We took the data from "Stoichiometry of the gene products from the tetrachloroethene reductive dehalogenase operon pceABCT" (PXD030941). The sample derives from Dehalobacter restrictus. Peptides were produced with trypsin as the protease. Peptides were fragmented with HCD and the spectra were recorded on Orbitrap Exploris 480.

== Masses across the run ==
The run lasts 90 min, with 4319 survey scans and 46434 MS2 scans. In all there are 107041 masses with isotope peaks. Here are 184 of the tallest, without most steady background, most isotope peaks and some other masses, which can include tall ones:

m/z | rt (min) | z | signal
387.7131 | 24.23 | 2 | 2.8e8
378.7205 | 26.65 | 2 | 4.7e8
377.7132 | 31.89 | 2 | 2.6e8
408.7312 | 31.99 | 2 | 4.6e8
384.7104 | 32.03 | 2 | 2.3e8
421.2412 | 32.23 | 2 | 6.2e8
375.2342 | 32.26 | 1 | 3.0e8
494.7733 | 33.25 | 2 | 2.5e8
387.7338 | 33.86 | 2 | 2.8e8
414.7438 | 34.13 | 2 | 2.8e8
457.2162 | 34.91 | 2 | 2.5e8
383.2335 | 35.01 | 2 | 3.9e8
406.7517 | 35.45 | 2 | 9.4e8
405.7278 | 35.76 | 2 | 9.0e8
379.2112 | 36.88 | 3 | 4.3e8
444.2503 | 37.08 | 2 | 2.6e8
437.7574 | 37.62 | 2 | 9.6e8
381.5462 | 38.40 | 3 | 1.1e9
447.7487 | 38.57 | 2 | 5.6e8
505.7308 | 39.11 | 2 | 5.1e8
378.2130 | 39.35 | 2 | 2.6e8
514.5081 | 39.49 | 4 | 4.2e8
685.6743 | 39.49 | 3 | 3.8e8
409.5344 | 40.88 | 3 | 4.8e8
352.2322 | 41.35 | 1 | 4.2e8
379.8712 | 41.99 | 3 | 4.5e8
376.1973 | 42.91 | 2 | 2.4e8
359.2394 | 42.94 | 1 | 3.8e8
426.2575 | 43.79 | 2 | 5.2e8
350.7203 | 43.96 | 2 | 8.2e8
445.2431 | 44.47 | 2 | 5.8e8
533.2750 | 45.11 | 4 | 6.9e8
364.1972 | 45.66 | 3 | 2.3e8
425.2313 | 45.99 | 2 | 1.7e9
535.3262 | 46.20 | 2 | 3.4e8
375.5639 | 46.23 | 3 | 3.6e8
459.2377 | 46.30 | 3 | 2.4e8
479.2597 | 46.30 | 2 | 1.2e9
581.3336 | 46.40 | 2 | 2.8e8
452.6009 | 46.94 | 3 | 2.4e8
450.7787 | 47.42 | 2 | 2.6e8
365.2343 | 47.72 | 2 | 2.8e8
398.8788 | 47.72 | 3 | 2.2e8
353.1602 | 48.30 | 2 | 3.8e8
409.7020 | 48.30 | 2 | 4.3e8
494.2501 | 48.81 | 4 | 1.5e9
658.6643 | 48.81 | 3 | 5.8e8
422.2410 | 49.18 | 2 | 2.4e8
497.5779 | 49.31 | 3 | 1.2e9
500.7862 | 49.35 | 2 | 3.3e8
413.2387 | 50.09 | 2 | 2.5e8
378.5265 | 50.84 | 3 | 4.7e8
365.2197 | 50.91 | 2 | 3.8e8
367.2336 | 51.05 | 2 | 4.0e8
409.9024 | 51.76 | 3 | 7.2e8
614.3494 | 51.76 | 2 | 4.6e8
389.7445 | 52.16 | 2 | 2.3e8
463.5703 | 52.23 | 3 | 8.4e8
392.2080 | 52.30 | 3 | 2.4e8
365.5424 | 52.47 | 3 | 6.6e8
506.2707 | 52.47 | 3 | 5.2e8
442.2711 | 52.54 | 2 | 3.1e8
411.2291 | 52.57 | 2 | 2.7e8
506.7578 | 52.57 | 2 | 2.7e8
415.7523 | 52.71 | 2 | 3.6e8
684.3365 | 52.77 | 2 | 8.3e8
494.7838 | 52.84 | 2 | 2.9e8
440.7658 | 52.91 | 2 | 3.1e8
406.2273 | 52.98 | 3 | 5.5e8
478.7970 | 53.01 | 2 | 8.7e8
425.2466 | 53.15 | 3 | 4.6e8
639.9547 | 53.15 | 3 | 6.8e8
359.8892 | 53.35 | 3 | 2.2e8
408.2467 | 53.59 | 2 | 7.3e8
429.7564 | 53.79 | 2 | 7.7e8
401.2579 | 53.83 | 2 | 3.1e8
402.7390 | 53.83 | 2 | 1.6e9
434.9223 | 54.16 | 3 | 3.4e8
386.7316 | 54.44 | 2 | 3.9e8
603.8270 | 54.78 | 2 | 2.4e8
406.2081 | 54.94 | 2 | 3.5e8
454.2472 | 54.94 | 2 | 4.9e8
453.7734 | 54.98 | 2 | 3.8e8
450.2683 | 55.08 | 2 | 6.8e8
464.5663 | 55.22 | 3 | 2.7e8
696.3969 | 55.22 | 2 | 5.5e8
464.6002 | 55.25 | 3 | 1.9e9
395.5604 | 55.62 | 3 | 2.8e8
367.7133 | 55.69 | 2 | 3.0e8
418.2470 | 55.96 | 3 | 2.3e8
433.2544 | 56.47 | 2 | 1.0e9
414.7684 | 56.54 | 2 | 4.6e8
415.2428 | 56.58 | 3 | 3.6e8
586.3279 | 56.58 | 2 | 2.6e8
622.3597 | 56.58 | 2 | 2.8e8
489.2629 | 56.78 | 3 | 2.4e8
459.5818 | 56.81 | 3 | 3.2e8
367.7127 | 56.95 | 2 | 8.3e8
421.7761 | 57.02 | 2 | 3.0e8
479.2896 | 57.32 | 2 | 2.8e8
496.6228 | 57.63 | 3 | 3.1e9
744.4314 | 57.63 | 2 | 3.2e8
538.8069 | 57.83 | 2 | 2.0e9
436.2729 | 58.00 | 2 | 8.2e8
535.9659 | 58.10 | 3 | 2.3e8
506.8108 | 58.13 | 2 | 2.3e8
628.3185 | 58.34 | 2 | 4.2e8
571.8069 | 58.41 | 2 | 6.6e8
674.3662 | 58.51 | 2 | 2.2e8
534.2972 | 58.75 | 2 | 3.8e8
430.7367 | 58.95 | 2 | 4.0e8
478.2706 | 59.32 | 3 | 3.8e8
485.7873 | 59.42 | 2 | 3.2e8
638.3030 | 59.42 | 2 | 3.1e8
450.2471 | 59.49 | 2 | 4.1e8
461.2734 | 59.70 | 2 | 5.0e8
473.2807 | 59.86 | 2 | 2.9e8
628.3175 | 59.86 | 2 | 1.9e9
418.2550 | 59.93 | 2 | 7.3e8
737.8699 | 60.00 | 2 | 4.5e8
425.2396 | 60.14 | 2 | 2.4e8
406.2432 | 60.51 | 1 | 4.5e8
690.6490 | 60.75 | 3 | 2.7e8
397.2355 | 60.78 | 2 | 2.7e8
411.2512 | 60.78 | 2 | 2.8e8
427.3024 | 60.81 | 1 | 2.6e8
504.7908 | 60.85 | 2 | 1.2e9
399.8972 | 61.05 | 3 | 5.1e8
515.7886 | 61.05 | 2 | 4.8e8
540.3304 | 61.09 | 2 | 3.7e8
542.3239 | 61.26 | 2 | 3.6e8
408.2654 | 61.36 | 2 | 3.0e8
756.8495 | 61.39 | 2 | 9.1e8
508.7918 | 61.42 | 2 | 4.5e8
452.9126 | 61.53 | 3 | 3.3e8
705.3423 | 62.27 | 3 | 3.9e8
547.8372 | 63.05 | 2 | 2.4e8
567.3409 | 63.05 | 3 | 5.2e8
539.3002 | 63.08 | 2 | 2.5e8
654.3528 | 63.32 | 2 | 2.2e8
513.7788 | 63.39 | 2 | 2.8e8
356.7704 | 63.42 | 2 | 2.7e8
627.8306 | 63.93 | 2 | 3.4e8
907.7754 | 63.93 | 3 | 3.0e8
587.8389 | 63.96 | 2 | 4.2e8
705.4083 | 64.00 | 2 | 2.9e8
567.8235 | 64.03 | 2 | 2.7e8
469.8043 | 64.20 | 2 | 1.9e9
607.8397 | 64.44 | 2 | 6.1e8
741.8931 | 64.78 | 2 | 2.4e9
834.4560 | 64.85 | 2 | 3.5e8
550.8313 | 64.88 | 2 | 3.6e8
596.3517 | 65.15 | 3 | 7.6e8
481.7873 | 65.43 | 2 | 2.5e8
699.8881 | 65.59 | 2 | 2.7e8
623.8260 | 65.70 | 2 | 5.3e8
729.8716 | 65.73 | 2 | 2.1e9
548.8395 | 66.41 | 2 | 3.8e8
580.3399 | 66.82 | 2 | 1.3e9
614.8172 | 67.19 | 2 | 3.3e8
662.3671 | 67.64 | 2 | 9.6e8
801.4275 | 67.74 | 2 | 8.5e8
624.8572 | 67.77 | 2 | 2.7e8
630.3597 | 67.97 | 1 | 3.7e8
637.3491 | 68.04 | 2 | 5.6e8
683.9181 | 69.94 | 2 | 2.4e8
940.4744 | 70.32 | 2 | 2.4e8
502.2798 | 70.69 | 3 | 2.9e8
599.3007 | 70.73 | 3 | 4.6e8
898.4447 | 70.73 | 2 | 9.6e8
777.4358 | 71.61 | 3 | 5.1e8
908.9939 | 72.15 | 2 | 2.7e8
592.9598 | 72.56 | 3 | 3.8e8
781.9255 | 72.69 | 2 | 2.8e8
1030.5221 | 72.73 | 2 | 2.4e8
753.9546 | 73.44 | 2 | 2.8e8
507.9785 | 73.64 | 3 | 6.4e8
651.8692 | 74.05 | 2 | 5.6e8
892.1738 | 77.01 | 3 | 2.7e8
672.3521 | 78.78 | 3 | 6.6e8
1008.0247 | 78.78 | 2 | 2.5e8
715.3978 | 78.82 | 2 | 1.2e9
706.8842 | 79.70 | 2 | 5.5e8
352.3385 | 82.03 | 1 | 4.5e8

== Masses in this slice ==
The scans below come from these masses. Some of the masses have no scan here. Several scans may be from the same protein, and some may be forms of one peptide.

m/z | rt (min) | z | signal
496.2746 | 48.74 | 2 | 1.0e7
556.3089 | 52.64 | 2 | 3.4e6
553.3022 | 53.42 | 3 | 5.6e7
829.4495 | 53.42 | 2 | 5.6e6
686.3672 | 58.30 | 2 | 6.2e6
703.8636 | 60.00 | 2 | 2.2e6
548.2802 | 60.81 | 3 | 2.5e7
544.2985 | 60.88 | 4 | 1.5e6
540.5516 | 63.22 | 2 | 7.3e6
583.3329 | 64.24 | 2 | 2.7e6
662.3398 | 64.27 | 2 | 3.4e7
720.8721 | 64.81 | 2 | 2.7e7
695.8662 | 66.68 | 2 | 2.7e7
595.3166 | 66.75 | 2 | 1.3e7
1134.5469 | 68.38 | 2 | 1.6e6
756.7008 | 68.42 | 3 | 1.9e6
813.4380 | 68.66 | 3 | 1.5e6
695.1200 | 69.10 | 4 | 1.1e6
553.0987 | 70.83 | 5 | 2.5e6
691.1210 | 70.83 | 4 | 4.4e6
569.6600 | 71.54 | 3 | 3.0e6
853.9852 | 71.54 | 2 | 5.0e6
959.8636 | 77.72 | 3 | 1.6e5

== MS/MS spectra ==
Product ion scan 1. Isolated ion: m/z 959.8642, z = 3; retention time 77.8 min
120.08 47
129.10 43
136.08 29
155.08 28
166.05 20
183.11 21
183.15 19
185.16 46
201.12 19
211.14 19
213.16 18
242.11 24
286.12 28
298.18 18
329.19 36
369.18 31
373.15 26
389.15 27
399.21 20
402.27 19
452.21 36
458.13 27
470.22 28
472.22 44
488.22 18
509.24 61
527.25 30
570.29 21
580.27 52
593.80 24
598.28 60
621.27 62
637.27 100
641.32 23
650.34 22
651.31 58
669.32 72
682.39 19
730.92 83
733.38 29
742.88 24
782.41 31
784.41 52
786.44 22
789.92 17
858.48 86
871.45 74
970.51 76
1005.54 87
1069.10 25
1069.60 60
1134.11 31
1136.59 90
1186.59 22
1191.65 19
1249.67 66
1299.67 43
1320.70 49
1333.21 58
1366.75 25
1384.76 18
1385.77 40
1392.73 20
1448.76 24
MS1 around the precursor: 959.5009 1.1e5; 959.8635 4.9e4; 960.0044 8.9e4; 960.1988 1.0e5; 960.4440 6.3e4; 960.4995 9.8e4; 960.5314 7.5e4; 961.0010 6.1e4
Fragment matches: {"a2": 185.16, "b2": 213.16, "y3": 329.19, "y8": 784.41, "y9": 871.45, "y10": 970.51, "y22²⁺": 1134.11, "y26²⁺": 1333.21, "y14": 1366.75}
Putative peptide: IVPGMLMAAMRLNLPSIVVSGGPMLPGR
Posterior probability: 90%
From: Dihydroxy-acid dehydratase (ilvD, A0A857DJ01)

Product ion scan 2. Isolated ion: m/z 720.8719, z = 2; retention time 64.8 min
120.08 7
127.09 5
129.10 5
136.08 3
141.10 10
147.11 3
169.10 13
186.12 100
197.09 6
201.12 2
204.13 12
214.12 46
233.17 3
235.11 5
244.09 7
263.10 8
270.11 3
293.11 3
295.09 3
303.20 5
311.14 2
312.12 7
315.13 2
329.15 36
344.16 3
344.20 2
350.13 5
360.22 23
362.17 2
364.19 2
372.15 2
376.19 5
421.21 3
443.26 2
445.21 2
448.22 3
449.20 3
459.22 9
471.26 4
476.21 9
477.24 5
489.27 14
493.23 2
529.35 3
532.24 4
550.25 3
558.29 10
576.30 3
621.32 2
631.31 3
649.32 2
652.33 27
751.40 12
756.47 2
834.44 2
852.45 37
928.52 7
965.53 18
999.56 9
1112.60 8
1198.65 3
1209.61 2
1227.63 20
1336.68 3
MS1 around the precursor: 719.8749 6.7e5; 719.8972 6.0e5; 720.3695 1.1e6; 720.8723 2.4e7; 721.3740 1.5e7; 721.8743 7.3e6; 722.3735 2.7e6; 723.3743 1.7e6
Fragment matches: {"immonium F": 120.08, "y1-H2O": 129.10, "immonium Y": 136.08, "y1": 147.11, "a2": 186.12, "b2-NH3": 197.09, "int(TV)": 201.12, "y2": 204.13, "b2": 214.12, "int(DF-CO)": 235.11, "int(DF)": 263.10, "int(YE)": 293.11, "y3": 303.20, "b3-H2O": 311.14, "b3-NH3": 312.12, "b3": 329.15, "int(YEG)": 350.13, "y4": 360.22, "int(VDF)": 362.17, "int(TVY)": 364.19, "int(DFI)": 376.19, "a4": 448.22, "int(VYEG)": 449.20, "y5-H2O": 471.26, "b4": 476.21, "int(DFIT)": 477.24, "y5": 489.27, "int(TVYE)": 493.23, "y6": 652.33, "y7": 751.40, "y8-H2O": 834.44, "y8": 852.45, "y9": 965.53, "y10": 1112.60, "y11-H2O": 1209.61, "y11": 1227.63}
Putative peptide: NVDFITVYEGVGK
Posterior probability: 99%
From: Dihydroxy-acid dehydratase (ilvD, A0A857DJ01)

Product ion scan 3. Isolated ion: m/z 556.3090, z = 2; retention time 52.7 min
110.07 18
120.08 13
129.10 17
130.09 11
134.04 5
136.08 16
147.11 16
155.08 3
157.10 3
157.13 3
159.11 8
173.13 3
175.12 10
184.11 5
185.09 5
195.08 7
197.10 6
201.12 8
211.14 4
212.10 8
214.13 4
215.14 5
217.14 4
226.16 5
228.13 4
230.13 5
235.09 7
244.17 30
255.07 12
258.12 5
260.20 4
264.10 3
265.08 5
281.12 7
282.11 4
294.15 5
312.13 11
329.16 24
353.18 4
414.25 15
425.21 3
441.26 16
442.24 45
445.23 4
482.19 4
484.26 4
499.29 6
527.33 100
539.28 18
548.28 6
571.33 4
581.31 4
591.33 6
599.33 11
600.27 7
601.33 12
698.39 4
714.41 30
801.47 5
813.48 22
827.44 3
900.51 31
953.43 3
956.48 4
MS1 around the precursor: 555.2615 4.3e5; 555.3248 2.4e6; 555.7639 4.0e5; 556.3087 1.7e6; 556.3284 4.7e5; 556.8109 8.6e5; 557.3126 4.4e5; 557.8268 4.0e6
Fragment matches: {"y1": 134.04, "a2": 184.11, "b2-NH3": 195.08, "b2": 212.10, "y2": 235.09, "b3-H2O": 281.12, "b3-NH3": 282.11, "y4": 445.23, "y9²⁺": 499.29, "y5": 601.33, "y6": 714.41, "y7": 813.48, "y8": 900.51}
Putative peptide: NPSVIRPLTD
Posterior probability: 99%
From: Dihydroxy-acid dehydratase (ilvD, A0A857DJ01)

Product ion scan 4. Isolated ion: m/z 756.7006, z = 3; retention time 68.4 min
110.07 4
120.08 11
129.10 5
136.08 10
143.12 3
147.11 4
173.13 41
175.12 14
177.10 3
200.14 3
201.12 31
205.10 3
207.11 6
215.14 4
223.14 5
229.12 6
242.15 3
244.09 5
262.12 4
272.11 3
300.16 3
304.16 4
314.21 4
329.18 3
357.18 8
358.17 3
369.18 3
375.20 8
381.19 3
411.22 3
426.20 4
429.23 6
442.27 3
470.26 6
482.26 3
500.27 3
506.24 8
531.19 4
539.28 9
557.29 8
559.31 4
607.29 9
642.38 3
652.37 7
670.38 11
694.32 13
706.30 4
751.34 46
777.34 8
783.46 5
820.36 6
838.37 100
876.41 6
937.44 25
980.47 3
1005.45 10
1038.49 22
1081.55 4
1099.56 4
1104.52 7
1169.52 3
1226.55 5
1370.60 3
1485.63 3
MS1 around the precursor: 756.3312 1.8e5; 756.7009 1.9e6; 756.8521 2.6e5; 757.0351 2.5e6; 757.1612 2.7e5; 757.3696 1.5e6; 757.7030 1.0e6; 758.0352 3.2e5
Fragment matches: {"a2": 173.13, "y1": 175.12, "b2": 201.12, "int(LD)": 229.12, "int(AGL)": 242.15, "int(DAG)": 244.09, "int(LDA)": 300.16, "y2": 304.16, "b3": 314.21, "int(LDAG)": 357.18, "y3-NH3": 358.17, "y3": 375.20, "b4-H2O": 411.22, "b4": 429.23, "b5-H2O": 482.26, "b5": 500.27, "y4": 506.24, "b6-H2O": 539.28, "b6": 557.29, "y5": 607.29, "a7": 642.38, "b7-H2O": 652.37, "b7": 670.38, "y6": 694.32, "y7": 751.34, "b8": 783.46, "y8-H2O": 820.36, "y8": 838.37, "y18-NH3²⁺": 876.41, "y9": 937.44, "y10": 1038.49, "b12-H2O": 1081.55, "b12": 1099.56, "y11": 1169.52, "y12": 1226.55, "y14": 1370.60, "y15": 1485.63}
Putative peptide: SLLDAGLIDGSGMTVSGSTMAER
Posterior probability: 99%
From: Dihydroxy-acid dehydratase (ilvD, A0A857DJ01)

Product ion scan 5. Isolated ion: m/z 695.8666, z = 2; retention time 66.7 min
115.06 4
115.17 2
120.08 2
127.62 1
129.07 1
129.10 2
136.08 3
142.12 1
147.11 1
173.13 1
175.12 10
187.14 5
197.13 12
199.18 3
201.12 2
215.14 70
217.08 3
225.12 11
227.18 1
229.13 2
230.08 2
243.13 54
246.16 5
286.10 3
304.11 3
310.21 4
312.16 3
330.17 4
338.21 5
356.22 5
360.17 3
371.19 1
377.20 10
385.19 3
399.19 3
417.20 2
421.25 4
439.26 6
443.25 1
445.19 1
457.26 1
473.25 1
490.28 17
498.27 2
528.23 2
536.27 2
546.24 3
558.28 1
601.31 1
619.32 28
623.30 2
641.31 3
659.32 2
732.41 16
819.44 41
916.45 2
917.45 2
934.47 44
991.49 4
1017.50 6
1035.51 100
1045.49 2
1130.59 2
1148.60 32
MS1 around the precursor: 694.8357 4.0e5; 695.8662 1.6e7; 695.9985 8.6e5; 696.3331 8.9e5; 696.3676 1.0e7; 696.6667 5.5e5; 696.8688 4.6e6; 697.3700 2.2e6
Fragment matches: {"int(SI-CO)": 173.13, "y1": 175.12, "int(LI-CO)": 199.18, "int(SI)": 201.12, "a2": 215.14, "int(TD)": 217.08, "b2-H2O": 225.12, "int(LI)": 227.18, "y2-NH3": 229.13, "b2": 243.13, "y2": 246.16, "int(TDS-H2O)": 286.10, "int(TDS)": 304.11, "int(ITD-H2O)": 312.16, "int(ITD)": 330.17, "b3-H2O": 338.21, "b3": 356.22, "y3-NH3": 360.17, "y3": 377.20, "int(ITDS)": 417.20, "b4-H2O": 439.26, "int(LITD)": 443.25, "int(DSIE)": 445.19, "b4": 457.26, "y4-NH3": 473.25, "y4": 490.28, "y5-H2O": 601.31, "y5": 619.32, "b6-H2O": 641.31, "b6": 659.32, "y6": 732.41, "y7": 819.44, "y8-H2O": 916.45, "y8-H2O+i": 917.45, "y8": 934.47, "y9-H2O": 1017.50, "y9": 1035.51, "y10-H2O": 1130.59, "y10": 1148.60}
Putative peptide: ELITDSIEIMAR
Posterior probability: 99%
From: Dihydroxy-acid dehydratase (ilvD, A0A857DJ01)

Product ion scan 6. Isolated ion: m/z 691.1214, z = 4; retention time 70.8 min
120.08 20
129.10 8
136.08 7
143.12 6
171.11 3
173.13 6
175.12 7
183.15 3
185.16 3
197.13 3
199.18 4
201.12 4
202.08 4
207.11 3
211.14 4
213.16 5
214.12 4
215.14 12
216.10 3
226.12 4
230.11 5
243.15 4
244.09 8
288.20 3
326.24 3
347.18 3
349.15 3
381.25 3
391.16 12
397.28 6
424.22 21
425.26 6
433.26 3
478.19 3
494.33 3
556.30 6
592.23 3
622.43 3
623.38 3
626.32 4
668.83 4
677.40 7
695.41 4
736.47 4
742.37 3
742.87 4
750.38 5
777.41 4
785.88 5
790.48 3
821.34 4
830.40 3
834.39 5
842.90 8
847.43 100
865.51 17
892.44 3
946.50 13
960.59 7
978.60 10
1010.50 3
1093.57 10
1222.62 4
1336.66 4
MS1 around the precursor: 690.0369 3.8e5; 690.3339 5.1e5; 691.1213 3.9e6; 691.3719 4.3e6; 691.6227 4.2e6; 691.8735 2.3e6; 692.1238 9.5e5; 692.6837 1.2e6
Fragment matches: {"immonium F": 120.08, "int(IG-CO)": 143.12, "int(IG)": 171.11, "y1": 175.12, "int(PL-CO)": 183.15, "int(IV-CO)": 185.16, "int(VP)": 197.13, "int(NS)": 202.08, "int(PL)": 211.14, "int(IV)": 213.16, "int(VN)": 214.12, "a2": 215.14, "int(NE-CO)": 216.10, "int(NK)": 243.15, "int(NE)": 244.09, "y2": 288.20, "y5²⁺": 347.18, "int(NSF)": 349.15, "int(PLIG)": 381.25, "int(FNE)": 391.16, "int(LIGI)": 397.28, "y7²⁺": 424.22, "y3": 425.26, "b8²⁺": 433.26, "int(SFNE)": 478.19, "int(PLIGI)": 494.33, "y4": 556.30, "y11²⁺": 668.83, "b6-H2O": 677.40, "b6": 695.41, "y12²⁺": 742.37, "y12²⁺+i": 742.87, "y6": 750.38, "y13²⁺": 785.88, "b7-H2O": 790.48, "y7-NH3": 830.40, "y14-NH3²⁺": 834.39, "y14²⁺": 842.90, "y7": 847.43, "b8": 865.51, "y15²⁺": 892.44, "y8": 946.50, "b9-H2O": 960.59, "b9": 978.60, "y9": 1093.57, "y10": 1222.62, "y11": 1336.66}
Putative peptide: EINKPLIGIVNSFNEFVPGHMHLR
Posterior probability: 99%
From: Dihydroxy-acid dehydratase (ilvD, A0A857DJ01)

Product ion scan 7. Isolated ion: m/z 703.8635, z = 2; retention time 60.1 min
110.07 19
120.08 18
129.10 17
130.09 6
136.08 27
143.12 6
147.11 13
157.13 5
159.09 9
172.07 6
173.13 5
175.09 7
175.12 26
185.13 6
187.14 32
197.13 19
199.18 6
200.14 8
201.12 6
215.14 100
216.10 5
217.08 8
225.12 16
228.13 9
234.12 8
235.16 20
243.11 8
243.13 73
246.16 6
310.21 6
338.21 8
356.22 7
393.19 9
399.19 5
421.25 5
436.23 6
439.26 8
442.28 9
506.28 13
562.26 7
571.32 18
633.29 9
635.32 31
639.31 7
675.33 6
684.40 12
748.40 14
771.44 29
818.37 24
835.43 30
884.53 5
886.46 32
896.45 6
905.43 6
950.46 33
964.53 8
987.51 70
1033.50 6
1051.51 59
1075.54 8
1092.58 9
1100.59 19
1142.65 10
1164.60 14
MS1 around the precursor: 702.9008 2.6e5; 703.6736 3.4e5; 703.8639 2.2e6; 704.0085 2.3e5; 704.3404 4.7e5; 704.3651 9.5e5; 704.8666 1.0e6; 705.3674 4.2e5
Relative to scan 5, the neutral mass is about 15.99 Da heavier. Shared peaks include that scan's b2, b3, y1 and y2. Moved by the same mass: that scan's y3 to 393.19, y4 to 506.28, y5 to 635.32, y6 to 748.40, y7 to 835.43.
Fragment matches: {"int(SI-CO)": 173.13, "y1": 175.12, "int(SI)": 201.12, "a2": 215.14, "int(TD)": 217.08, "b2-H2O": 225.12, "b2": 243.13, "y2": 246.16, "b3-H2O": 338.21, "b3": 356.22, "y3": 393.19, "b4-H2O": 439.26, "y4-CH4SO": 442.28, "y4": 506.28, "y5-CH4SO": 571.32, "y5": 635.32, "y6-CH4SO": 684.40, "y6": 748.40, "y7-CH4SO": 771.44, "y7": 835.43, "y8-CH4SO": 886.46, "y8": 950.46, "y9-CH4SO": 987.51, "y9-H2O": 1033.50, "y9": 1051.51, "y10-CH4SO": 1100.59, "y10": 1164.60}
Putative peptide: ELITDSIEIM(ox)AR
Posterior probability: 99%
From: Dihydroxy-acid dehydratase (ilvD, A0A857DJ01)

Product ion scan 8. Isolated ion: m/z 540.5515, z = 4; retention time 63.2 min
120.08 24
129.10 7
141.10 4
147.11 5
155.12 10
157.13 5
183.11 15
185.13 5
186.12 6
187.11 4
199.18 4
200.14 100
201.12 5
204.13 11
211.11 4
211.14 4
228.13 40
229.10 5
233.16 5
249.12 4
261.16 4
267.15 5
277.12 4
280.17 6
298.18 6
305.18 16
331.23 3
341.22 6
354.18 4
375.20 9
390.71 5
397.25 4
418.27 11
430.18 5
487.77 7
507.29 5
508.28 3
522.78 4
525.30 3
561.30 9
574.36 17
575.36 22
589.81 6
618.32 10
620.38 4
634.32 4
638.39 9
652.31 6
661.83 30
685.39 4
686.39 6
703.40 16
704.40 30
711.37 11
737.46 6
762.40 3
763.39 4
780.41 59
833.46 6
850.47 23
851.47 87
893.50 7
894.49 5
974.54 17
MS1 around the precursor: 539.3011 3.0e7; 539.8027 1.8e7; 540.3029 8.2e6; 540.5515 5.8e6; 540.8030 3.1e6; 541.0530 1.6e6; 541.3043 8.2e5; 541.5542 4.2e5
Fragment matches: {"y1-H2O": 129.10, "y1": 147.11, "int(SI-H2O)": 183.11, "y2-H2O": 186.12, "y2-NH3": 187.11, "a2": 200.14, "int(SI)": 201.12, "y2": 204.13, "b2-NH3": 211.11, "int(LP)": 211.14, "b2": 228.13, "int(PM)": 229.10, "int(LPS-H2O)": 280.17, "int(LPS)": 298.18, "b3": 341.22, "y7²⁺": 390.71, "int(PSIV)": 397.25, "b5-H2O": 507.29, "b5-NH3": 508.28, "b5": 525.30, "y10²⁺": 561.30, "y11²⁺": 589.81, "y12²⁺": 618.32, "b6-H2O": 620.38, "b6": 638.39, "y13²⁺": 661.83, "y14²⁺": 711.37, "b7": 737.46, "y7-H2O": 762.40, "y7": 780.41, "y8": 893.50}
Putative peptide: LNLPSIVVSGGPMLPGRHEGK isolated at M+1
Posterior probability: 99%
From: Dihydroxy-acid dehydratase (ilvD, A0A857DJ01)

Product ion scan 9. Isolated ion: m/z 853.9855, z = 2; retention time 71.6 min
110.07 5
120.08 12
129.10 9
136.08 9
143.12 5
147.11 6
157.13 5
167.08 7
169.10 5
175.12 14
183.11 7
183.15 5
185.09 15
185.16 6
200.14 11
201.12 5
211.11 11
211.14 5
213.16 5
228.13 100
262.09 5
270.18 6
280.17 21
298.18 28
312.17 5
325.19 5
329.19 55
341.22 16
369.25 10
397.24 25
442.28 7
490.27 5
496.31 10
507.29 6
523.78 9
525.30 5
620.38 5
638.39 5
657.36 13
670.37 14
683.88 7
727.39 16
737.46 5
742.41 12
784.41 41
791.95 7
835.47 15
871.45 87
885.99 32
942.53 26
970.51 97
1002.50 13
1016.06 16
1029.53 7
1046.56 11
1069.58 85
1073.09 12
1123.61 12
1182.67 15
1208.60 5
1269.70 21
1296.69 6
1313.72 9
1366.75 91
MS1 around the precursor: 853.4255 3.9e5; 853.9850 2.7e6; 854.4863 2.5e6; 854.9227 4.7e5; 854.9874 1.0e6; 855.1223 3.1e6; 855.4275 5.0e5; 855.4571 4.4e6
Compared with scan 1, the neutral mass is about 1170.61 Da lighter. Recurring here: scan 1's y3, y8, y9, y10 and y14.
Fragment matches: {"int(PS-H2O)": 167.08, "y1": 175.12, "int(SI-H2O)": 183.11, "int(LP-CO)": 183.15, "int(PS)": 185.09, "int(IV-CO)": 185.16, "a2": 200.14, "int(SI)": 201.12, "b2-NH3": 211.11, "int(LP)": 211.14, "int(IV)": 213.16, "b2": 228.13, "int(LPS-H2O)": 280.17, "int(LPS)": 298.18, "y3-NH3": 312.17, "int(NLP)": 325.19, "y3": 329.19, "b3": 341.22, "int(PSIV)": 397.24, "y4": 442.28, "int(PSIVV)": 496.31, "b5-H2O": 507.29, "b5": 525.30, "b6-H2O": 620.38, "b6": 638.39, "y6": 670.37, "y14²⁺": 683.88, "y7": 727.39, "b7": 737.46, "y8": 784.41, "y9": 871.45, "y10": 970.51, "y11": 1069.58, "y12": 1182.67, "y13": 1269.70, "y14": 1366.75}
Putative peptide: LNLPSIVVSGGPMLPGR
Posterior probability: 99%
From: Dihydroxy-acid dehydratase (ilvD, A0A857DJ01)

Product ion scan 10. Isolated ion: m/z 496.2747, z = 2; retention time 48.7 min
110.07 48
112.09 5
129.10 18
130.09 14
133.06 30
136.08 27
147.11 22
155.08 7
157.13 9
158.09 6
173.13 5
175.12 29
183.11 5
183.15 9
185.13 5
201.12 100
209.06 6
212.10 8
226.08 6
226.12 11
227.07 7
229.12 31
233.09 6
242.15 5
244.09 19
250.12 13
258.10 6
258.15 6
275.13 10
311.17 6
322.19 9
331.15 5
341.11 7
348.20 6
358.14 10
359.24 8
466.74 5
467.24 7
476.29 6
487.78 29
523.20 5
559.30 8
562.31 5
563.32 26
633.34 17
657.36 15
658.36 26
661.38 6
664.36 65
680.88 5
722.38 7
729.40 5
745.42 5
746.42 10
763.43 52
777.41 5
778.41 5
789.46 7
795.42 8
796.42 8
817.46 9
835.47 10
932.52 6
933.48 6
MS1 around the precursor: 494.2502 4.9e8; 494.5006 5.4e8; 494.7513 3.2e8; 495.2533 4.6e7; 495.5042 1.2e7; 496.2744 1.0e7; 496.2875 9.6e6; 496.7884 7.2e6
Fragment matches: {"immonium R-NH3": 112.09, "y1-NH3": 158.09, "y1": 175.12, "a2": 201.12, "b2": 229.12, "y4": 476.29, "y5": 563.32, "y6": 664.36, "y7-H2O": 745.42, "y7": 763.43}
Putative peptide: DIVTSTSIR
Posterior probability: 95%
From: Dihydroxy-acid dehydratase (ilvD, A0A857DJ01)

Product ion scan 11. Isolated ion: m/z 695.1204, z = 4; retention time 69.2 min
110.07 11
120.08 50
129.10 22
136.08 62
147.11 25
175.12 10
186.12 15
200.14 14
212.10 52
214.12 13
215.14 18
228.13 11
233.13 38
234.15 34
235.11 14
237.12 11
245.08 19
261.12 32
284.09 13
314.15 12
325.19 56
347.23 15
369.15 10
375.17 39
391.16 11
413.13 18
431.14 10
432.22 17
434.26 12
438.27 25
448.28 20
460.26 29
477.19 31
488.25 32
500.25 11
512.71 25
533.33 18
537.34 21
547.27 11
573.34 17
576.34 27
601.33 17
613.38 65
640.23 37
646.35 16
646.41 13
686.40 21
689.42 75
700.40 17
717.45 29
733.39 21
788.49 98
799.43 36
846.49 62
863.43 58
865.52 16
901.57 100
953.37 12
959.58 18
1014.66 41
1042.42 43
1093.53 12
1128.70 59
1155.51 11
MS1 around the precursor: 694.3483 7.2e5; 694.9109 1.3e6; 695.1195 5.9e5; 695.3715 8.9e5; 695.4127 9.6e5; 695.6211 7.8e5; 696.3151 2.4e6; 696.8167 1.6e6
Relative to scan 6, the neutral mass is about 16.00 Da heavier. Shared peaks include scan 6's b8 and y1. Moved by the same mass, divided by the ion's charge: scan 6's y7 to 863.43, y7²⁺ to 432.22.
Fragment matches: {"immonium H": 110.07, "immonium F": 120.08, "y1": 175.12, "a2": 215.14, "y5³⁺": 237.12, "y7²⁺": 432.22, "y7-CH4SO": 799.43, "y7": 863.43, "b8": 865.52}
Putative peptide: EINKPLIGIVNSFNEFVPGHM(ox)HLR
Posterior probability: 60%
From: Dihydroxy-acid dehydratase (ilvD, A0A857DJ01), if the peptide is right
Likely interfering peptide: YPNLLVIQTLSK, charge 2, m/z 694.91; its peaks: y1 147.11, y2 234.15, b2 261.12, y3 347.23, b3 375.17, y4 448.28, b4 488.25, y5 576.34, b5 601.33, y6 689.42, b6 700.40, y7 788.49, y8 901.57, y9 1014.66, y10 1128.70

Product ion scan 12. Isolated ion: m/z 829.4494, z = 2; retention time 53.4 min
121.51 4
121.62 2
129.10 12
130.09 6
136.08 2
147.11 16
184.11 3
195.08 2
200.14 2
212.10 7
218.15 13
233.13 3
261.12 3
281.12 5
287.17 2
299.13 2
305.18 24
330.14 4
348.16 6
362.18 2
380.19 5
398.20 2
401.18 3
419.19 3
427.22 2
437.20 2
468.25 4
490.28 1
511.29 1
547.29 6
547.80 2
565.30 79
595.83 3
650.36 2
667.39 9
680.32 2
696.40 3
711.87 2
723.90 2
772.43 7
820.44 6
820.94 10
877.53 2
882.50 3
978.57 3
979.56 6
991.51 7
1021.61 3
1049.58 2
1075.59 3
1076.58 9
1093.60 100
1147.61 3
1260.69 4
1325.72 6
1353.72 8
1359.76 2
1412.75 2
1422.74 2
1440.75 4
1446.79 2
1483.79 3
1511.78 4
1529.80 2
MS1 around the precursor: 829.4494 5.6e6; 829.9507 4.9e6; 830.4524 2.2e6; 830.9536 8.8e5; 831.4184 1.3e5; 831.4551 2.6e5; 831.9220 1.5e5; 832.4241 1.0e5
Relative to scan 3, this peptide measures about 546.28 Da heavier. Recurring here: scan 3's b2. Moved by the same mass: scan 3's y1 to 680.32 (y6 here), y4 to 991.51 (y9 here), y5 to 1147.61 (y10 here), y6 to 1260.69 (y11 here), y7 to 1359.76 (y12 here).
Fragment matches: {"y1-H2O": 129.10, "y1-NH3": 130.09, "immonium Y": 136.08, "y1": 147.11, "a2": 184.11, "b2-NH3": 195.08, "y2-H2O": 200.14, "b2": 212.10, "y2": 218.15, "int(PY-CO)": 233.13, "int(PY)": 261.12, "b3-H2O": 281.12, "y3-H2O": 287.17, "b3": 299.13, "y3": 305.18, "int(PYS-H2O)": 330.14, "int(PYS)": 348.16, "b4-H2O": 380.19, "b4": 398.20, "int(PYSA)": 419.19, "int(PLTD)": 427.22, "y4": 468.25, "b5": 511.29, "y5-H2O": 547.29, "y5": 565.30, "b11²⁺": 595.83, "b6-NH3": 650.36, "b6": 667.39, "y6": 680.32, "b13-H2O²⁺": 711.87, "y13²⁺": 723.90, "y14²⁺": 772.43, "p-H2O²⁺": 820.44, "p-NH3²⁺": 820.94, "b8": 877.53, "b9": 978.57, "y9": 991.51, "b10-H2O": 1075.59, "b10-NH3": 1076.58, "b10": 1093.60, "y10": 1147.61, "y11": 1260.69, "a12": 1325.72, "b12": 1353.72, "y12": 1359.76, "a13": 1412.75, "b13-H2O": 1422.74, "b13": 1440.75, "y13": 1446.79, "a14": 1483.79, "b14": 1511.78}
Putative peptide: NPSVIRPLTDPYSAK
Posterior probability: 99%
From: Dihydroxy-acid dehydratase (ilvD, A0A857DJ01)

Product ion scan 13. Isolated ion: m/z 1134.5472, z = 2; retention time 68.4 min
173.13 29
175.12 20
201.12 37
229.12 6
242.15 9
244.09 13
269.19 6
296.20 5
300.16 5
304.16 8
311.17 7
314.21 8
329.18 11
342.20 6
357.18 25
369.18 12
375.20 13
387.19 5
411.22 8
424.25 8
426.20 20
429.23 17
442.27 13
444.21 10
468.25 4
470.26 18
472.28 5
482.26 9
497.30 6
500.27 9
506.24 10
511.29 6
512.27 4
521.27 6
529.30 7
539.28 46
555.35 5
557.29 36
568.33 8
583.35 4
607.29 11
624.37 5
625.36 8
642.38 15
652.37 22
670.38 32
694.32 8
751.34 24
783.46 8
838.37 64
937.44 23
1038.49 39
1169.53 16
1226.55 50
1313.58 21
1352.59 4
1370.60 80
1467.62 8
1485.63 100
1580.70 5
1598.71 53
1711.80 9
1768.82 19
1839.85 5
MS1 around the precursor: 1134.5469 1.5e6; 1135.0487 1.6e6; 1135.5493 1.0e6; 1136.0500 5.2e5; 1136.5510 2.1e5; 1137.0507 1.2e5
The same neutral mass as scan 4, in a different charge state and at about the same time. The peaks in common include that scan's y7, y8, y9, y10, y11, y12, y14 and y15.
Fragment matches: {"a2": 173.13, "y1": 175.12, "b2": 201.12, "int(LD)": 229.12, "int(AGL)": 242.15, "int(DAG)": 244.09, "b3-H2O": 296.20, "int(LDA)": 300.16, "y2": 304.16, "b3": 314.21, "int(LLD)": 342.20, "int(LDAG)": 357.18, "y3": 375.20, "b4-H2O": 411.22, "b4": 429.23, "a5": 472.28, "b5-H2O": 482.26, "b5": 500.27, "y4": 506.24, "a6": 529.30, "b6-H2O": 539.28, "b6": 557.29, "y5": 607.29, "a7": 642.38, "b7-H2O": 652.37, "b7": 670.38, "y6": 694.32, "y7": 751.34, "b8": 783.46, "y8": 838.37, "y9": 937.44, "y10": 1038.49, "y11": 1169.53, "y12": 1226.55, "y13": 1313.58, "y14-H2O": 1352.59, "y14": 1370.60, "y15-H2O": 1467.62, "y15": 1485.63, "y16-H2O": 1580.70, "y16": 1598.71, "y17": 1711.80, "y18": 1768.82, "y19": 1839.85}
Putative peptide: SLLDAGLIDGSGMTVSGSTMAER
Posterior probability: 99%
From: Dihydroxy-acid dehydratase (ilvD, A0A857DJ01)

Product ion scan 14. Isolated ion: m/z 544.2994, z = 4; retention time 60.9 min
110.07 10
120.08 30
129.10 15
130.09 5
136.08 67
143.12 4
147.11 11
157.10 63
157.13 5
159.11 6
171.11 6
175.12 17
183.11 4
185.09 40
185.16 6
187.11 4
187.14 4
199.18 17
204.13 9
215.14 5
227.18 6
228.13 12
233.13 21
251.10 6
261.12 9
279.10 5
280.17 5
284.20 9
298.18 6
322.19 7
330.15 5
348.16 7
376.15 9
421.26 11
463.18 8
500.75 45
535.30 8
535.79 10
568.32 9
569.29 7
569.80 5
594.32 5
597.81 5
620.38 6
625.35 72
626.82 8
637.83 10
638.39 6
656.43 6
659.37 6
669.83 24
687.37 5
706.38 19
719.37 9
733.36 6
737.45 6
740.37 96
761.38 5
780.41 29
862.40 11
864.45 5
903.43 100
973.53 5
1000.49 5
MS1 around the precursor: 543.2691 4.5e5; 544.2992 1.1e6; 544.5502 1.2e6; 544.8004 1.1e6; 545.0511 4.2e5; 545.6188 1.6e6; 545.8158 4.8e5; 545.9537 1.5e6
Relative to scan 9, the neutral mass is about 467.21 Da heavier. The peaks in common include that scan's b2, b6 and b7.
Fragment matches: {"immonium H": 110.07, "y1-H2O": 129.10, "y1-NH3": 130.09, "y1": 147.11, "y2-NH3": 187.11, "y2": 204.13, "b2": 228.13, "y11²⁺": 597.81, "b6-H2O": 620.38, "y13-CH4SO²⁺": 637.83, "b6": 638.39, "y13²⁺": 669.83, "y14-CH4SO²⁺": 687.37, "y14²⁺": 719.37, "b7": 737.45, "y7": 780.41}
Putative peptide: LNLPSIVVSGGPM(ox)LPGRHEGK
Posterior probability: 90%
From: Dihydroxy-acid dehydratase (ilvD, A0A857DJ01)
Likely interfering peptide: SPYDGFVFR, charge 2, m/z 544.26; its peaks: y1 175.12, b2 185.09, y2 322.19, b3 348.16, y3 421.26, b4 463.18, y4 568.32, y5 625.35, y6 740.37, y7 903.43, y8 1000.49

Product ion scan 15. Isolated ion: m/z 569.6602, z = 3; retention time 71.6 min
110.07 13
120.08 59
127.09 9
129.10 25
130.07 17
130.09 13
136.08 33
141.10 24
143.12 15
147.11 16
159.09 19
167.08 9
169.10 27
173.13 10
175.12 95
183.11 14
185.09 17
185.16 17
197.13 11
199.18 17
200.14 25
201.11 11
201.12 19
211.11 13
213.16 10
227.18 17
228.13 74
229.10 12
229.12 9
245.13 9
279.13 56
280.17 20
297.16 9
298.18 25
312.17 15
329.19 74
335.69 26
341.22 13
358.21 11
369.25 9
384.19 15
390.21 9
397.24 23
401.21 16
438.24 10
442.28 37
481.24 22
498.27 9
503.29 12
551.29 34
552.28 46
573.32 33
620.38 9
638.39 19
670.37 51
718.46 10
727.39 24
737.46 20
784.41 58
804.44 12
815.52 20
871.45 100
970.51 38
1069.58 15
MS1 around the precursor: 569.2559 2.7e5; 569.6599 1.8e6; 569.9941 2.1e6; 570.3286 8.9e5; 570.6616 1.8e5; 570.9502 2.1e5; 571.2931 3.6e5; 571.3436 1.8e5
Same neutral mass as scan 9, in a different charge state and at about the same time. The peaks in common include scan 9's y3, y4, y6, y7, y8, y9, y10 and y11.
Fragment matches: {"int(PS-H2O)": 167.08, "int(SI-CO)": 173.13, "y1": 175.12, "int(SI-H2O)": 183.11, "int(PS)": 185.09, "int(IV-CO)": 185.16, "a2": 200.14, "int(PM-CO)": 201.11, "int(SI)": 201.12, "b2-NH3": 211.11, "int(IV)": 213.16, "b2": 228.13, "int(PM)": 229.10, "int(ML)": 245.13, "int(LPS-H2O)": 280.17, "int(LPS)": 298.18, "y3-NH3": 312.17, "y3": 329.19, "y6²⁺": 335.69, "b3": 341.22, "int(PSIV)": 397.24, "y4": 442.28, "y5": 573.32, "b6-H2O": 620.38, "b6": 638.39, "y6": 670.37, "y7": 727.39, "b7": 737.46, "y8": 784.41, "y9": 871.45, "y10": 970.51, "y11": 1069.58}
Putative peptide: LNLPSIVVSGGPMLPGR
Posterior probability: 99%
From: Dihydroxy-acid dehydratase (ilvD, A0A857DJ01)

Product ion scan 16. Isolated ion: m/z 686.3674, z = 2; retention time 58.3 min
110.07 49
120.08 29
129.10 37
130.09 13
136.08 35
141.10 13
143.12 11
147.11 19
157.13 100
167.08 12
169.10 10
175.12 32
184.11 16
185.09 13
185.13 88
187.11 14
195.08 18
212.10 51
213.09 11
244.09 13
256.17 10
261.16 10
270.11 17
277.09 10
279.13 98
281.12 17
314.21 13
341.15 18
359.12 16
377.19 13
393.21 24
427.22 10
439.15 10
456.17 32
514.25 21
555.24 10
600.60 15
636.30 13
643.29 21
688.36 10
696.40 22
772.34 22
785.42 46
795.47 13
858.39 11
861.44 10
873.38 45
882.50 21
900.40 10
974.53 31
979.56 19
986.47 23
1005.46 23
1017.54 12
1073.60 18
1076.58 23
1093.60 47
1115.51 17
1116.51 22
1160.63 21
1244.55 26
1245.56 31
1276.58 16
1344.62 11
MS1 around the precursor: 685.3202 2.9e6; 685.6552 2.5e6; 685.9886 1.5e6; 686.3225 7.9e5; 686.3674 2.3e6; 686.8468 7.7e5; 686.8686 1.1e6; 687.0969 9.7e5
Relative to scan 3, this peptide measures about 260.12 Da heavier. The peaks in common include that scan's b2. Moved by the same mass: scan 3's y5 to 861.44 (y7 here), y6 to 974.53 (y8 here), y7 to 1073.60 (y9 here), y8 to 1160.63 (y10 here).
Fragment matches: {"immonium Y": 136.08, "a2": 184.11, "b2-NH3": 195.08, "b2": 212.10, "y2": 279.13, "b3-H2O": 281.12, "int(PLTD)": 427.22, "y7": 861.44, "y8": 974.53, "y9": 1073.60, "b10-NH3": 1076.58, "b10": 1093.60, "y10": 1160.63}
Putative peptide: NPSVIRPLTDPY
Posterior probability: 85%
From: Dihydroxy-acid dehydratase (ilvD, A0A857DJ01)

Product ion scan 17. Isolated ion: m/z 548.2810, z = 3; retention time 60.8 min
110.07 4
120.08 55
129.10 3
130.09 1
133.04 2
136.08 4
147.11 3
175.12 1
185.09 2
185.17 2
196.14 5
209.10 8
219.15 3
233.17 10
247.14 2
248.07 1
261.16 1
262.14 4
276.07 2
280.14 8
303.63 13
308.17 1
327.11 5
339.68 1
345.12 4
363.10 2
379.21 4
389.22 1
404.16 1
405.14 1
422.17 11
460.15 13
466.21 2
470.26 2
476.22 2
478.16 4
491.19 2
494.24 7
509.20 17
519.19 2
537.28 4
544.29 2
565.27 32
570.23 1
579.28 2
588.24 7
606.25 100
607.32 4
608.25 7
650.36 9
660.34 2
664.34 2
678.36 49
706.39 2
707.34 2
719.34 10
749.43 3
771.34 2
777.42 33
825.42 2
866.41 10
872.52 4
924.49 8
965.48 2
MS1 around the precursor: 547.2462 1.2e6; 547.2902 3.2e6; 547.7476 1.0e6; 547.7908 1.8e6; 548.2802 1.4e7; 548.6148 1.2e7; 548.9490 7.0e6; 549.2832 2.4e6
Fragment matches: {"immonium H": 110.07, "immonium F": 120.08, "y1-H2O": 129.10, "y1-NH3": 130.09, "immonium C(cam)": 133.04, "y1": 147.11, "int(PS)": 185.09, "b2": 209.10, "int(VF-CO)": 219.15, "int(FI-CO)": 233.17, "int(VF)": 247.14, "int(SC(cam))": 248.07, "int(FI)": 261.16, "y2": 262.14, "int(C(cam)D)": 276.07, "b3": 280.14, "y5²⁺": 303.63, "int(HAV)": 308.17, "int(PSC(cam)-H2O)": 327.11, "b7²⁺": 339.68, "int(PSC(cam))": 345.12, "int(SC(cam)D)": 363.10, "b4": 379.21, "b8²⁺": 389.22, "y3-H2O": 404.16, "y3-NH3": 405.14, "y3": 422.17, "int(PSC(cam)D)": 460.15, "b5-H2O": 476.22, "y4-H2O": 491.19, "b5": 494.24, "y4": 509.20, "a6": 537.28, "b6": 565.27, "y5-H2O": 588.24, "y5": 606.25, "a7": 650.36, "b7-H2O": 660.34, "b7": 678.36, "y6": 719.34, "a8": 749.43, "b8": 777.42, "y7": 866.41, "b9": 924.49, "y8": 965.48}
Putative peptide: AHAVDALVFIPSC(cam)DK
Posterior probability: 99%
From: Dihydroxy-acid dehydratase (ilvD, A0A857DJ01)

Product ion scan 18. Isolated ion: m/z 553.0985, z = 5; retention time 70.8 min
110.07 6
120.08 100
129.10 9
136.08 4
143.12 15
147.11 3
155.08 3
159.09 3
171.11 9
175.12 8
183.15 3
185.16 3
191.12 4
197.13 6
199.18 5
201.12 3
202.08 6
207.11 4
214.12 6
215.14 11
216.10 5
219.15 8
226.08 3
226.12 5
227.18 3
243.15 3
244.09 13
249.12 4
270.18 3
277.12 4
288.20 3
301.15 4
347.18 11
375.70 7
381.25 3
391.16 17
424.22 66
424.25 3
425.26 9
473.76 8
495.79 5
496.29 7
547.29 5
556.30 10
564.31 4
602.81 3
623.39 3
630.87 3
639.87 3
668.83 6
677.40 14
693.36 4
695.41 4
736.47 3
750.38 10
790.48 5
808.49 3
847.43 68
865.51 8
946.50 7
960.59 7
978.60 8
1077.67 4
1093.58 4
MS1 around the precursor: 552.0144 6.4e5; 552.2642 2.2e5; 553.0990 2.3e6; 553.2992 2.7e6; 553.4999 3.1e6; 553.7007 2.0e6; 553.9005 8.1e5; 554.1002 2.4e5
The same neutral mass as scan 6, at another charge and at about the same time. The peaks in common include scan 6's y4, y5²⁺, y6, y7, y7²⁺, y8, y9 and y11²⁺.
Fragment matches: {"immonium H": 110.07, "immonium F": 120.08, "int(IG-CO)": 143.12, "int(PG)": 155.08, "int(IG)": 171.11, "y1": 175.12, "int(VP)": 197.13, "int(LI-CO)": 199.18, "int(NS)": 202.08, "int(VN)": 214.12, "a2": 215.14, "int(NE-CO)": 216.10, "int(NE-H2O)": 226.08, "int(LI)": 227.18, "int(NK)": 243.15, "int(NE)": 244.09, "int(EF-CO)": 249.12, "int(GIV)": 270.18, "int(EF)": 277.12, "y2": 288.20, "int(VNS)": 301.15, "y5²⁺": 347.18, "y6²⁺": 375.70, "int(PLIG)": 381.25, "int(FNE)": 391.16, "y7²⁺": 424.22, "b8-H2O²⁺": 424.25, "y3": 425.26, "y8²⁺": 473.76, "y9²⁺": 547.29, "y4": 556.30, "b5-H2O": 564.31, "y10-H2O²⁺": 602.81, "b12-H2O²⁺": 630.87, "b12²⁺": 639.87, "y11²⁺": 668.83, "b6-H2O": 677.40, "y5": 693.36, "b6": 695.41, "y6": 750.38, "b7-H2O": 790.48, "b7": 808.49, "y7": 847.43, "b8": 865.51, "y8": 946.50, "b9-H2O": 960.59, "b9": 978.60, "b10": 1077.67, "y9": 1093.58}
Putative peptide: EINKPLIGIVNSFNEFVPGHMHLR
Posterior probability: 95%
From: Dihydroxy-acid dehydratase (ilvD, A0A857DJ01)

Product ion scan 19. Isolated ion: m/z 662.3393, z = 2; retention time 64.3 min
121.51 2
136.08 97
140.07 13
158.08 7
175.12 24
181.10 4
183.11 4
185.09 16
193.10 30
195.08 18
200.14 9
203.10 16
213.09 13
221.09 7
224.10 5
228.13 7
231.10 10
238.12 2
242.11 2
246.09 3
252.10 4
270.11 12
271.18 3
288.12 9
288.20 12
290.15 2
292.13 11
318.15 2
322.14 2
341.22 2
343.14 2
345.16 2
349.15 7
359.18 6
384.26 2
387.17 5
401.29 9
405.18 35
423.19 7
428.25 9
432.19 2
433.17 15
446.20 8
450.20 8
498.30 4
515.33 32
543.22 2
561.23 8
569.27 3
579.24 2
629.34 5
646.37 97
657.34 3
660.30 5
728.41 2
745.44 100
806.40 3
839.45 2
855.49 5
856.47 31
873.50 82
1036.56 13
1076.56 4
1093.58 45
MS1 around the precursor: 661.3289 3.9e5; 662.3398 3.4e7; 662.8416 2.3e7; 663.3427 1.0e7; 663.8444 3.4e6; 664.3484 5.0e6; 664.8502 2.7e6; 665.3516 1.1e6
Fragment matches: {"immonium Y": 136.08, "y1": 175.12, "int(GY-CO)": 193.10, "int(QV-CO)": 200.14, "a2": 203.10, "b2-H2O": 213.09, "int(GY)": 221.09, "int(QV)": 228.13, "b2": 231.10, "int(MN)": 246.09, "b3-H2O": 270.11, "y2-NH3": 271.18, "b3": 288.12, "y2": 288.20, "int(YQ)": 292.13, "int(TGY)": 322.14, "int(NLL)": 341.22, "int(VMN)": 345.16, "int(GYQ)": 349.15, "int(QVM)": 359.18, "y3-NH3": 384.26, "y3": 401.29, "b4-H2O": 433.17, "int(TGYQ)": 450.20, "y4-NH3": 498.30, "y4": 515.33, "b5-H2O": 561.23, "b5": 579.24, "y5-NH3": 629.34, "y5": 646.37, "b6-H2O": 660.30, "y6-NH3": 728.41, "y6": 745.44, "y7-NH3": 856.47, "y7": 873.50, "y8": 1036.56, "y9-NH3": 1076.56, "y9": 1093.58}
Putative peptide: ETGYQVMNLLR
Posterior probability: 99%
From: Dihydroxy-acid dehydratase (ilvD, A0A857DJ01)

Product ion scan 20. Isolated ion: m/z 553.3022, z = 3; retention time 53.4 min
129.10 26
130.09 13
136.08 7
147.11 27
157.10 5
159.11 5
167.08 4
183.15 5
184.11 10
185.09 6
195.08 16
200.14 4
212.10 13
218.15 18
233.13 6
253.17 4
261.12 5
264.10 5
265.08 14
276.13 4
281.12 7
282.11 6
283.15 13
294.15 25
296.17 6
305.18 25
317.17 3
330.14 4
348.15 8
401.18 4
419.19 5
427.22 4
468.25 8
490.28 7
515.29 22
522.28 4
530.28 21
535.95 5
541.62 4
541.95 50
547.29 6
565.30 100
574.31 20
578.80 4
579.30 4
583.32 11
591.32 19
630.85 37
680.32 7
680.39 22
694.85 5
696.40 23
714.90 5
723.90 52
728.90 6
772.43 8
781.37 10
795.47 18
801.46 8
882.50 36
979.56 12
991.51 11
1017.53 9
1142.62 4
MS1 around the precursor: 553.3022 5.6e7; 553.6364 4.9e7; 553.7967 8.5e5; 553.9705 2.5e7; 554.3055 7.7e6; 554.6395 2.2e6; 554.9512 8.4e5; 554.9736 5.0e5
The same neutral mass as scan 12, at another charge and at about the same time. The peaks in common include that scan's y2, y3, y4, y5, y6, y9, y13²⁺ and y14²⁺.
Fragment matches: {"y1-H2O": 129.10, "y1-NH3": 130.09, "immonium Y": 136.08, "y1": 147.11, "int(PS-CO)": 157.10, "int(PS-H2O)": 167.08, "a2": 184.11, "int(PS)": 185.09, "b2-NH3": 195.08, "y2-H2O": 200.14, "b2": 212.10, "y2": 218.15, "int(PY-CO)": 233.13, "int(PY)": 261.12, "b3-H2O": 281.12, "b3-NH3": 282.11, "y5²⁺": 283.15, "y3": 305.18, "int(PYS-H2O)": 330.14, "int(PYS)": 348.15, "int(PYSA)": 419.19, "int(PLTD)": 427.22, "y4": 468.25, "y14³⁺": 515.29, "y5": 565.30, "y10²⁺": 574.31, "y11²⁺": 630.85, "y6": 680.32, "y12²⁺": 680.39, "y13-H2O²⁺": 714.90, "y13²⁺": 723.90, "y14²⁺": 772.43, "y7": 781.37, "y9": 991.51}
Putative peptide: NPSVIRPLTDPYSAK
Posterior probability: 99%
From: Dihydroxy-acid dehydratase (ilvD, A0A857DJ01)

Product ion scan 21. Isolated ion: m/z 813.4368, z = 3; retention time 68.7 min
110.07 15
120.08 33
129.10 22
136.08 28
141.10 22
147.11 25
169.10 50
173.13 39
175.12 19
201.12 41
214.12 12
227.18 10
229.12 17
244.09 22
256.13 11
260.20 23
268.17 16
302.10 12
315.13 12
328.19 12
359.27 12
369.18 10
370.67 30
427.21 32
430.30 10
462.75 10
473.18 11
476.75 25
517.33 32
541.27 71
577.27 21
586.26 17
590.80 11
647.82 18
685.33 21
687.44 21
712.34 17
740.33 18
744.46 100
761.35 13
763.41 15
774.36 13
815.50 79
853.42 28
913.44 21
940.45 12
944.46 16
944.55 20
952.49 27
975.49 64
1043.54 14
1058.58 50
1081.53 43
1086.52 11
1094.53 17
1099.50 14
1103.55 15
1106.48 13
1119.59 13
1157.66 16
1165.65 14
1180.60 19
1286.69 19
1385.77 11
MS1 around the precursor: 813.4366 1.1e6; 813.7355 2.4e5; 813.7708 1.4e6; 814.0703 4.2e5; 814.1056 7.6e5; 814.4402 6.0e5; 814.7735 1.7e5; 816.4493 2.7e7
Fragment matches: {"immonium H": 110.07, "y1-H2O": 129.10, "immonium Y": 136.08, "int(PA-CO)": 141.10, "y1": 147.11, "int(PA)": 169.10, "a2": 173.13, "b2": 201.12, "int(VN)": 214.12, "int(VE)": 229.12, "int(NE)": 244.09, "int(SPA)": 256.13, "y2": 260.20, "int(PAV)": 268.17, "int(NEA)": 315.13, "int(VEV)": 328.19, "y3": 359.27, "y4": 430.30, "int(N(deam)GHY)": 473.18, "y5": 517.33, "int(PAVN(deam)GH)": 577.27, "y7": 687.44, "y8": 744.46, "y9": 815.50, "b9": 940.45, "y10": 944.55, "b19-H2O²⁺": 952.49, "y11": 1058.58, "y22²⁺": 1119.59, "y12": 1157.66, "y13": 1286.69, "y14": 1385.77}
Putative peptide: LSPAVN(deam)GHYLVEVNEAGGISAVLK
Posterior probability: 90%
From: Dihydroxy-acid dehydratase (ilvD, A0A857DJ01)

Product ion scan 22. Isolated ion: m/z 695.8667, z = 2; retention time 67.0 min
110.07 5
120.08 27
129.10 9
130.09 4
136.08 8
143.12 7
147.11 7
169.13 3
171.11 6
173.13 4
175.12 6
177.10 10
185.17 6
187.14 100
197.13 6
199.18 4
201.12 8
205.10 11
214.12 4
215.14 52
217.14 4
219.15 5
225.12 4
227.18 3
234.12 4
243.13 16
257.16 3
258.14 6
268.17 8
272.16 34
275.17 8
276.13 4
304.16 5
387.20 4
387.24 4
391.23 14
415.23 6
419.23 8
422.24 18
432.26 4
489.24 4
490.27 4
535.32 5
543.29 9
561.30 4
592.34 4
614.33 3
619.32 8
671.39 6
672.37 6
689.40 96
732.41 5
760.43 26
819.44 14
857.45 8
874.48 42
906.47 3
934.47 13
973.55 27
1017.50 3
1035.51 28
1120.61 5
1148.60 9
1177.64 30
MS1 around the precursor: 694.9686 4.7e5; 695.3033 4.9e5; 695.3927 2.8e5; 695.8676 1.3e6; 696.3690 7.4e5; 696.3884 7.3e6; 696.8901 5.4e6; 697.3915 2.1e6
Same precursor as scan 5 and at about the same time. The peaks in common include that scan's b2, y1, y5, y6, y7, y8, y9 and y10.
Fragment matches: {"y1": 175.12, "a2": 215.14, "b2-H2O": 225.12, "b2": 243.13, "y5": 619.32, "y6": 732.41, "y7": 819.44, "y8": 934.47, "y9-H2O": 1017.50, "y9": 1035.51, "y10": 1148.60}
Putative peptide: ELITDSIEIMAR
Posterior probability: 99%
From: Dihydroxy-acid dehydratase (ilvD, A0A857DJ01)
Likely interfering peptide: TLGFVNAPGLFQK, charge 2, m/z 696.39; its peaks: y1 147.11, b3 272.16, y2 275.17, b4 419.23, y3 422.24, y4 535.32, y5 592.34, y6 689.40, y7 760.43, b9 857.45, y8 874.48, y9 973.55, y10 1120.61, y11 1177.64

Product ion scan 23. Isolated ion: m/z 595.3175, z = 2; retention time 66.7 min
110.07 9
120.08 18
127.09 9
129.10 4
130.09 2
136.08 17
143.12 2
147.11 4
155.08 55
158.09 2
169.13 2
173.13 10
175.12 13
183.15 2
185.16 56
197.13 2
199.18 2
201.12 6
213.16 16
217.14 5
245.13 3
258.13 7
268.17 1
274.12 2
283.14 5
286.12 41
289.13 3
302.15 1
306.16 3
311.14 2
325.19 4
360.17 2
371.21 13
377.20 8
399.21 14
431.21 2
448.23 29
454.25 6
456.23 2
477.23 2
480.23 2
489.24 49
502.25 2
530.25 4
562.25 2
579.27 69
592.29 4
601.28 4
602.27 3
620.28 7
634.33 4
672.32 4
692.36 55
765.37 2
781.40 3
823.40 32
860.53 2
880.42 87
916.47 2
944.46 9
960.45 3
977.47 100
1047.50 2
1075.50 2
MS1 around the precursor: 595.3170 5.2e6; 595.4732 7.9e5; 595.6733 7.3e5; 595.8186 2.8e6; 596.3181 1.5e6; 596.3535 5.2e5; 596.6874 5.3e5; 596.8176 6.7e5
Fragment matches: {"int(PG-CO)": 127.09, "int(PG)": 155.08, "y1-NH3": 158.09, "int(VP-CO)": 169.13, "y1": 175.12, "a2": 185.16, "int(VP)": 197.13, "b2": 213.16, "int(ML-CO)": 217.14, "int(ML)": 245.13, "int(MAA)": 274.12, "int(PGM)": 286.12, "y2-NH3": 289.13, "int(GML)": 302.15, "y2": 306.16, "y3-NH3": 360.17, "y3": 377.20, "int(PGML)": 399.21, "y4-NH3": 431.21, "y4": 448.23, "y9²⁺": 489.24, "int(PGMLM)": 530.25, "y5-NH3": 562.25, "y5": 579.27, "int(PGMLMA)": 601.28, "y6": 692.36, "y7": 823.40, "y8": 880.42, "y9-NH3": 960.45, "y9": 977.47}
Putative peptide: IVPGMLMAAMR
Posterior probability: 99%
From: Dihydroxy-acid dehydratase (ilvD, A0A857DJ01)

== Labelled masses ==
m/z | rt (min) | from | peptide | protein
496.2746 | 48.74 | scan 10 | DIVTSTSIR | ilvD
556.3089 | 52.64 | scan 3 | NPSVIRPLTD | ilvD
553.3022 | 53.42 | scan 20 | NPSVIRPLTDPYSAK | ilvD
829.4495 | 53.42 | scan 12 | NPSVIRPLTDPYSAK | ilvD
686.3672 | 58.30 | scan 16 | NPSVIRPLTDPY | ilvD
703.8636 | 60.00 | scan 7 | ELITDSIEIM(ox)AR | ilvD
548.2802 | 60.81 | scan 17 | AHAVDALVFIPSC(cam)DK | ilvD
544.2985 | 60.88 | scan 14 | LNLPSIVVSGGPM(ox)LPGRHEGK | ilvD
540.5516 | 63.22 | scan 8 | LNLPSIVVSGGPMLPGRHEGK isolated at M+1 | ilvD
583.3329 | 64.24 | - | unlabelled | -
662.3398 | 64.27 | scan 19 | ETGYQVMNLLR | ilvD
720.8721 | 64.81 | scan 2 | NVDFITVYEGVGK | ilvD
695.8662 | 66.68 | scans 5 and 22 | ELITDSIEIMAR | ilvD
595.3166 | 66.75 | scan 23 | IVPGMLMAAMR | ilvD
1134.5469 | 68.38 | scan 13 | SLLDAGLIDGSGMTVSGSTMAER | ilvD
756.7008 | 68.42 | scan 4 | SLLDAGLIDGSGMTVSGSTMAER | ilvD
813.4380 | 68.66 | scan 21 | LSPAVN(deam)GHYLVEVNEAGGISAVLK | ilvD
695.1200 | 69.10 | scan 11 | EINKPLIGIVNSFNEFVPGHM(ox)HLR (uncertain) | ilvD, if the peptide is right
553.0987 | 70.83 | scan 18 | EINKPLIGIVNSFNEFVPGHMHLR | ilvD
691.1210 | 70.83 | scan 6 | EINKPLIGIVNSFNEFVPGHMHLR | ilvD
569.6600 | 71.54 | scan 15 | LNLPSIVVSGGPMLPGR | ilvD
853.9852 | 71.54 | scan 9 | LNLPSIVVSGGPMLPGR | ilvD
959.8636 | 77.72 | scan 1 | IVPGMLMAAMRLNLPSIVVSGGPMLPGR | ilvD

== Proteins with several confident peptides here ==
- Scans 1, 2, 3, 4, 5, 6, 7, 8, 9, 10, 12, 13, 14, 15, 16, 17, 18, 19, 20, 21, 22 and 23: 15 peptides of Dihydroxy-acid dehydratase (ilvD, A0A857DJ01). These scans cover residues 28-51, 95-166, 230-240, 247-255, 303-349 and 357-371 of its 565 residues. Scan 11 may belong here too.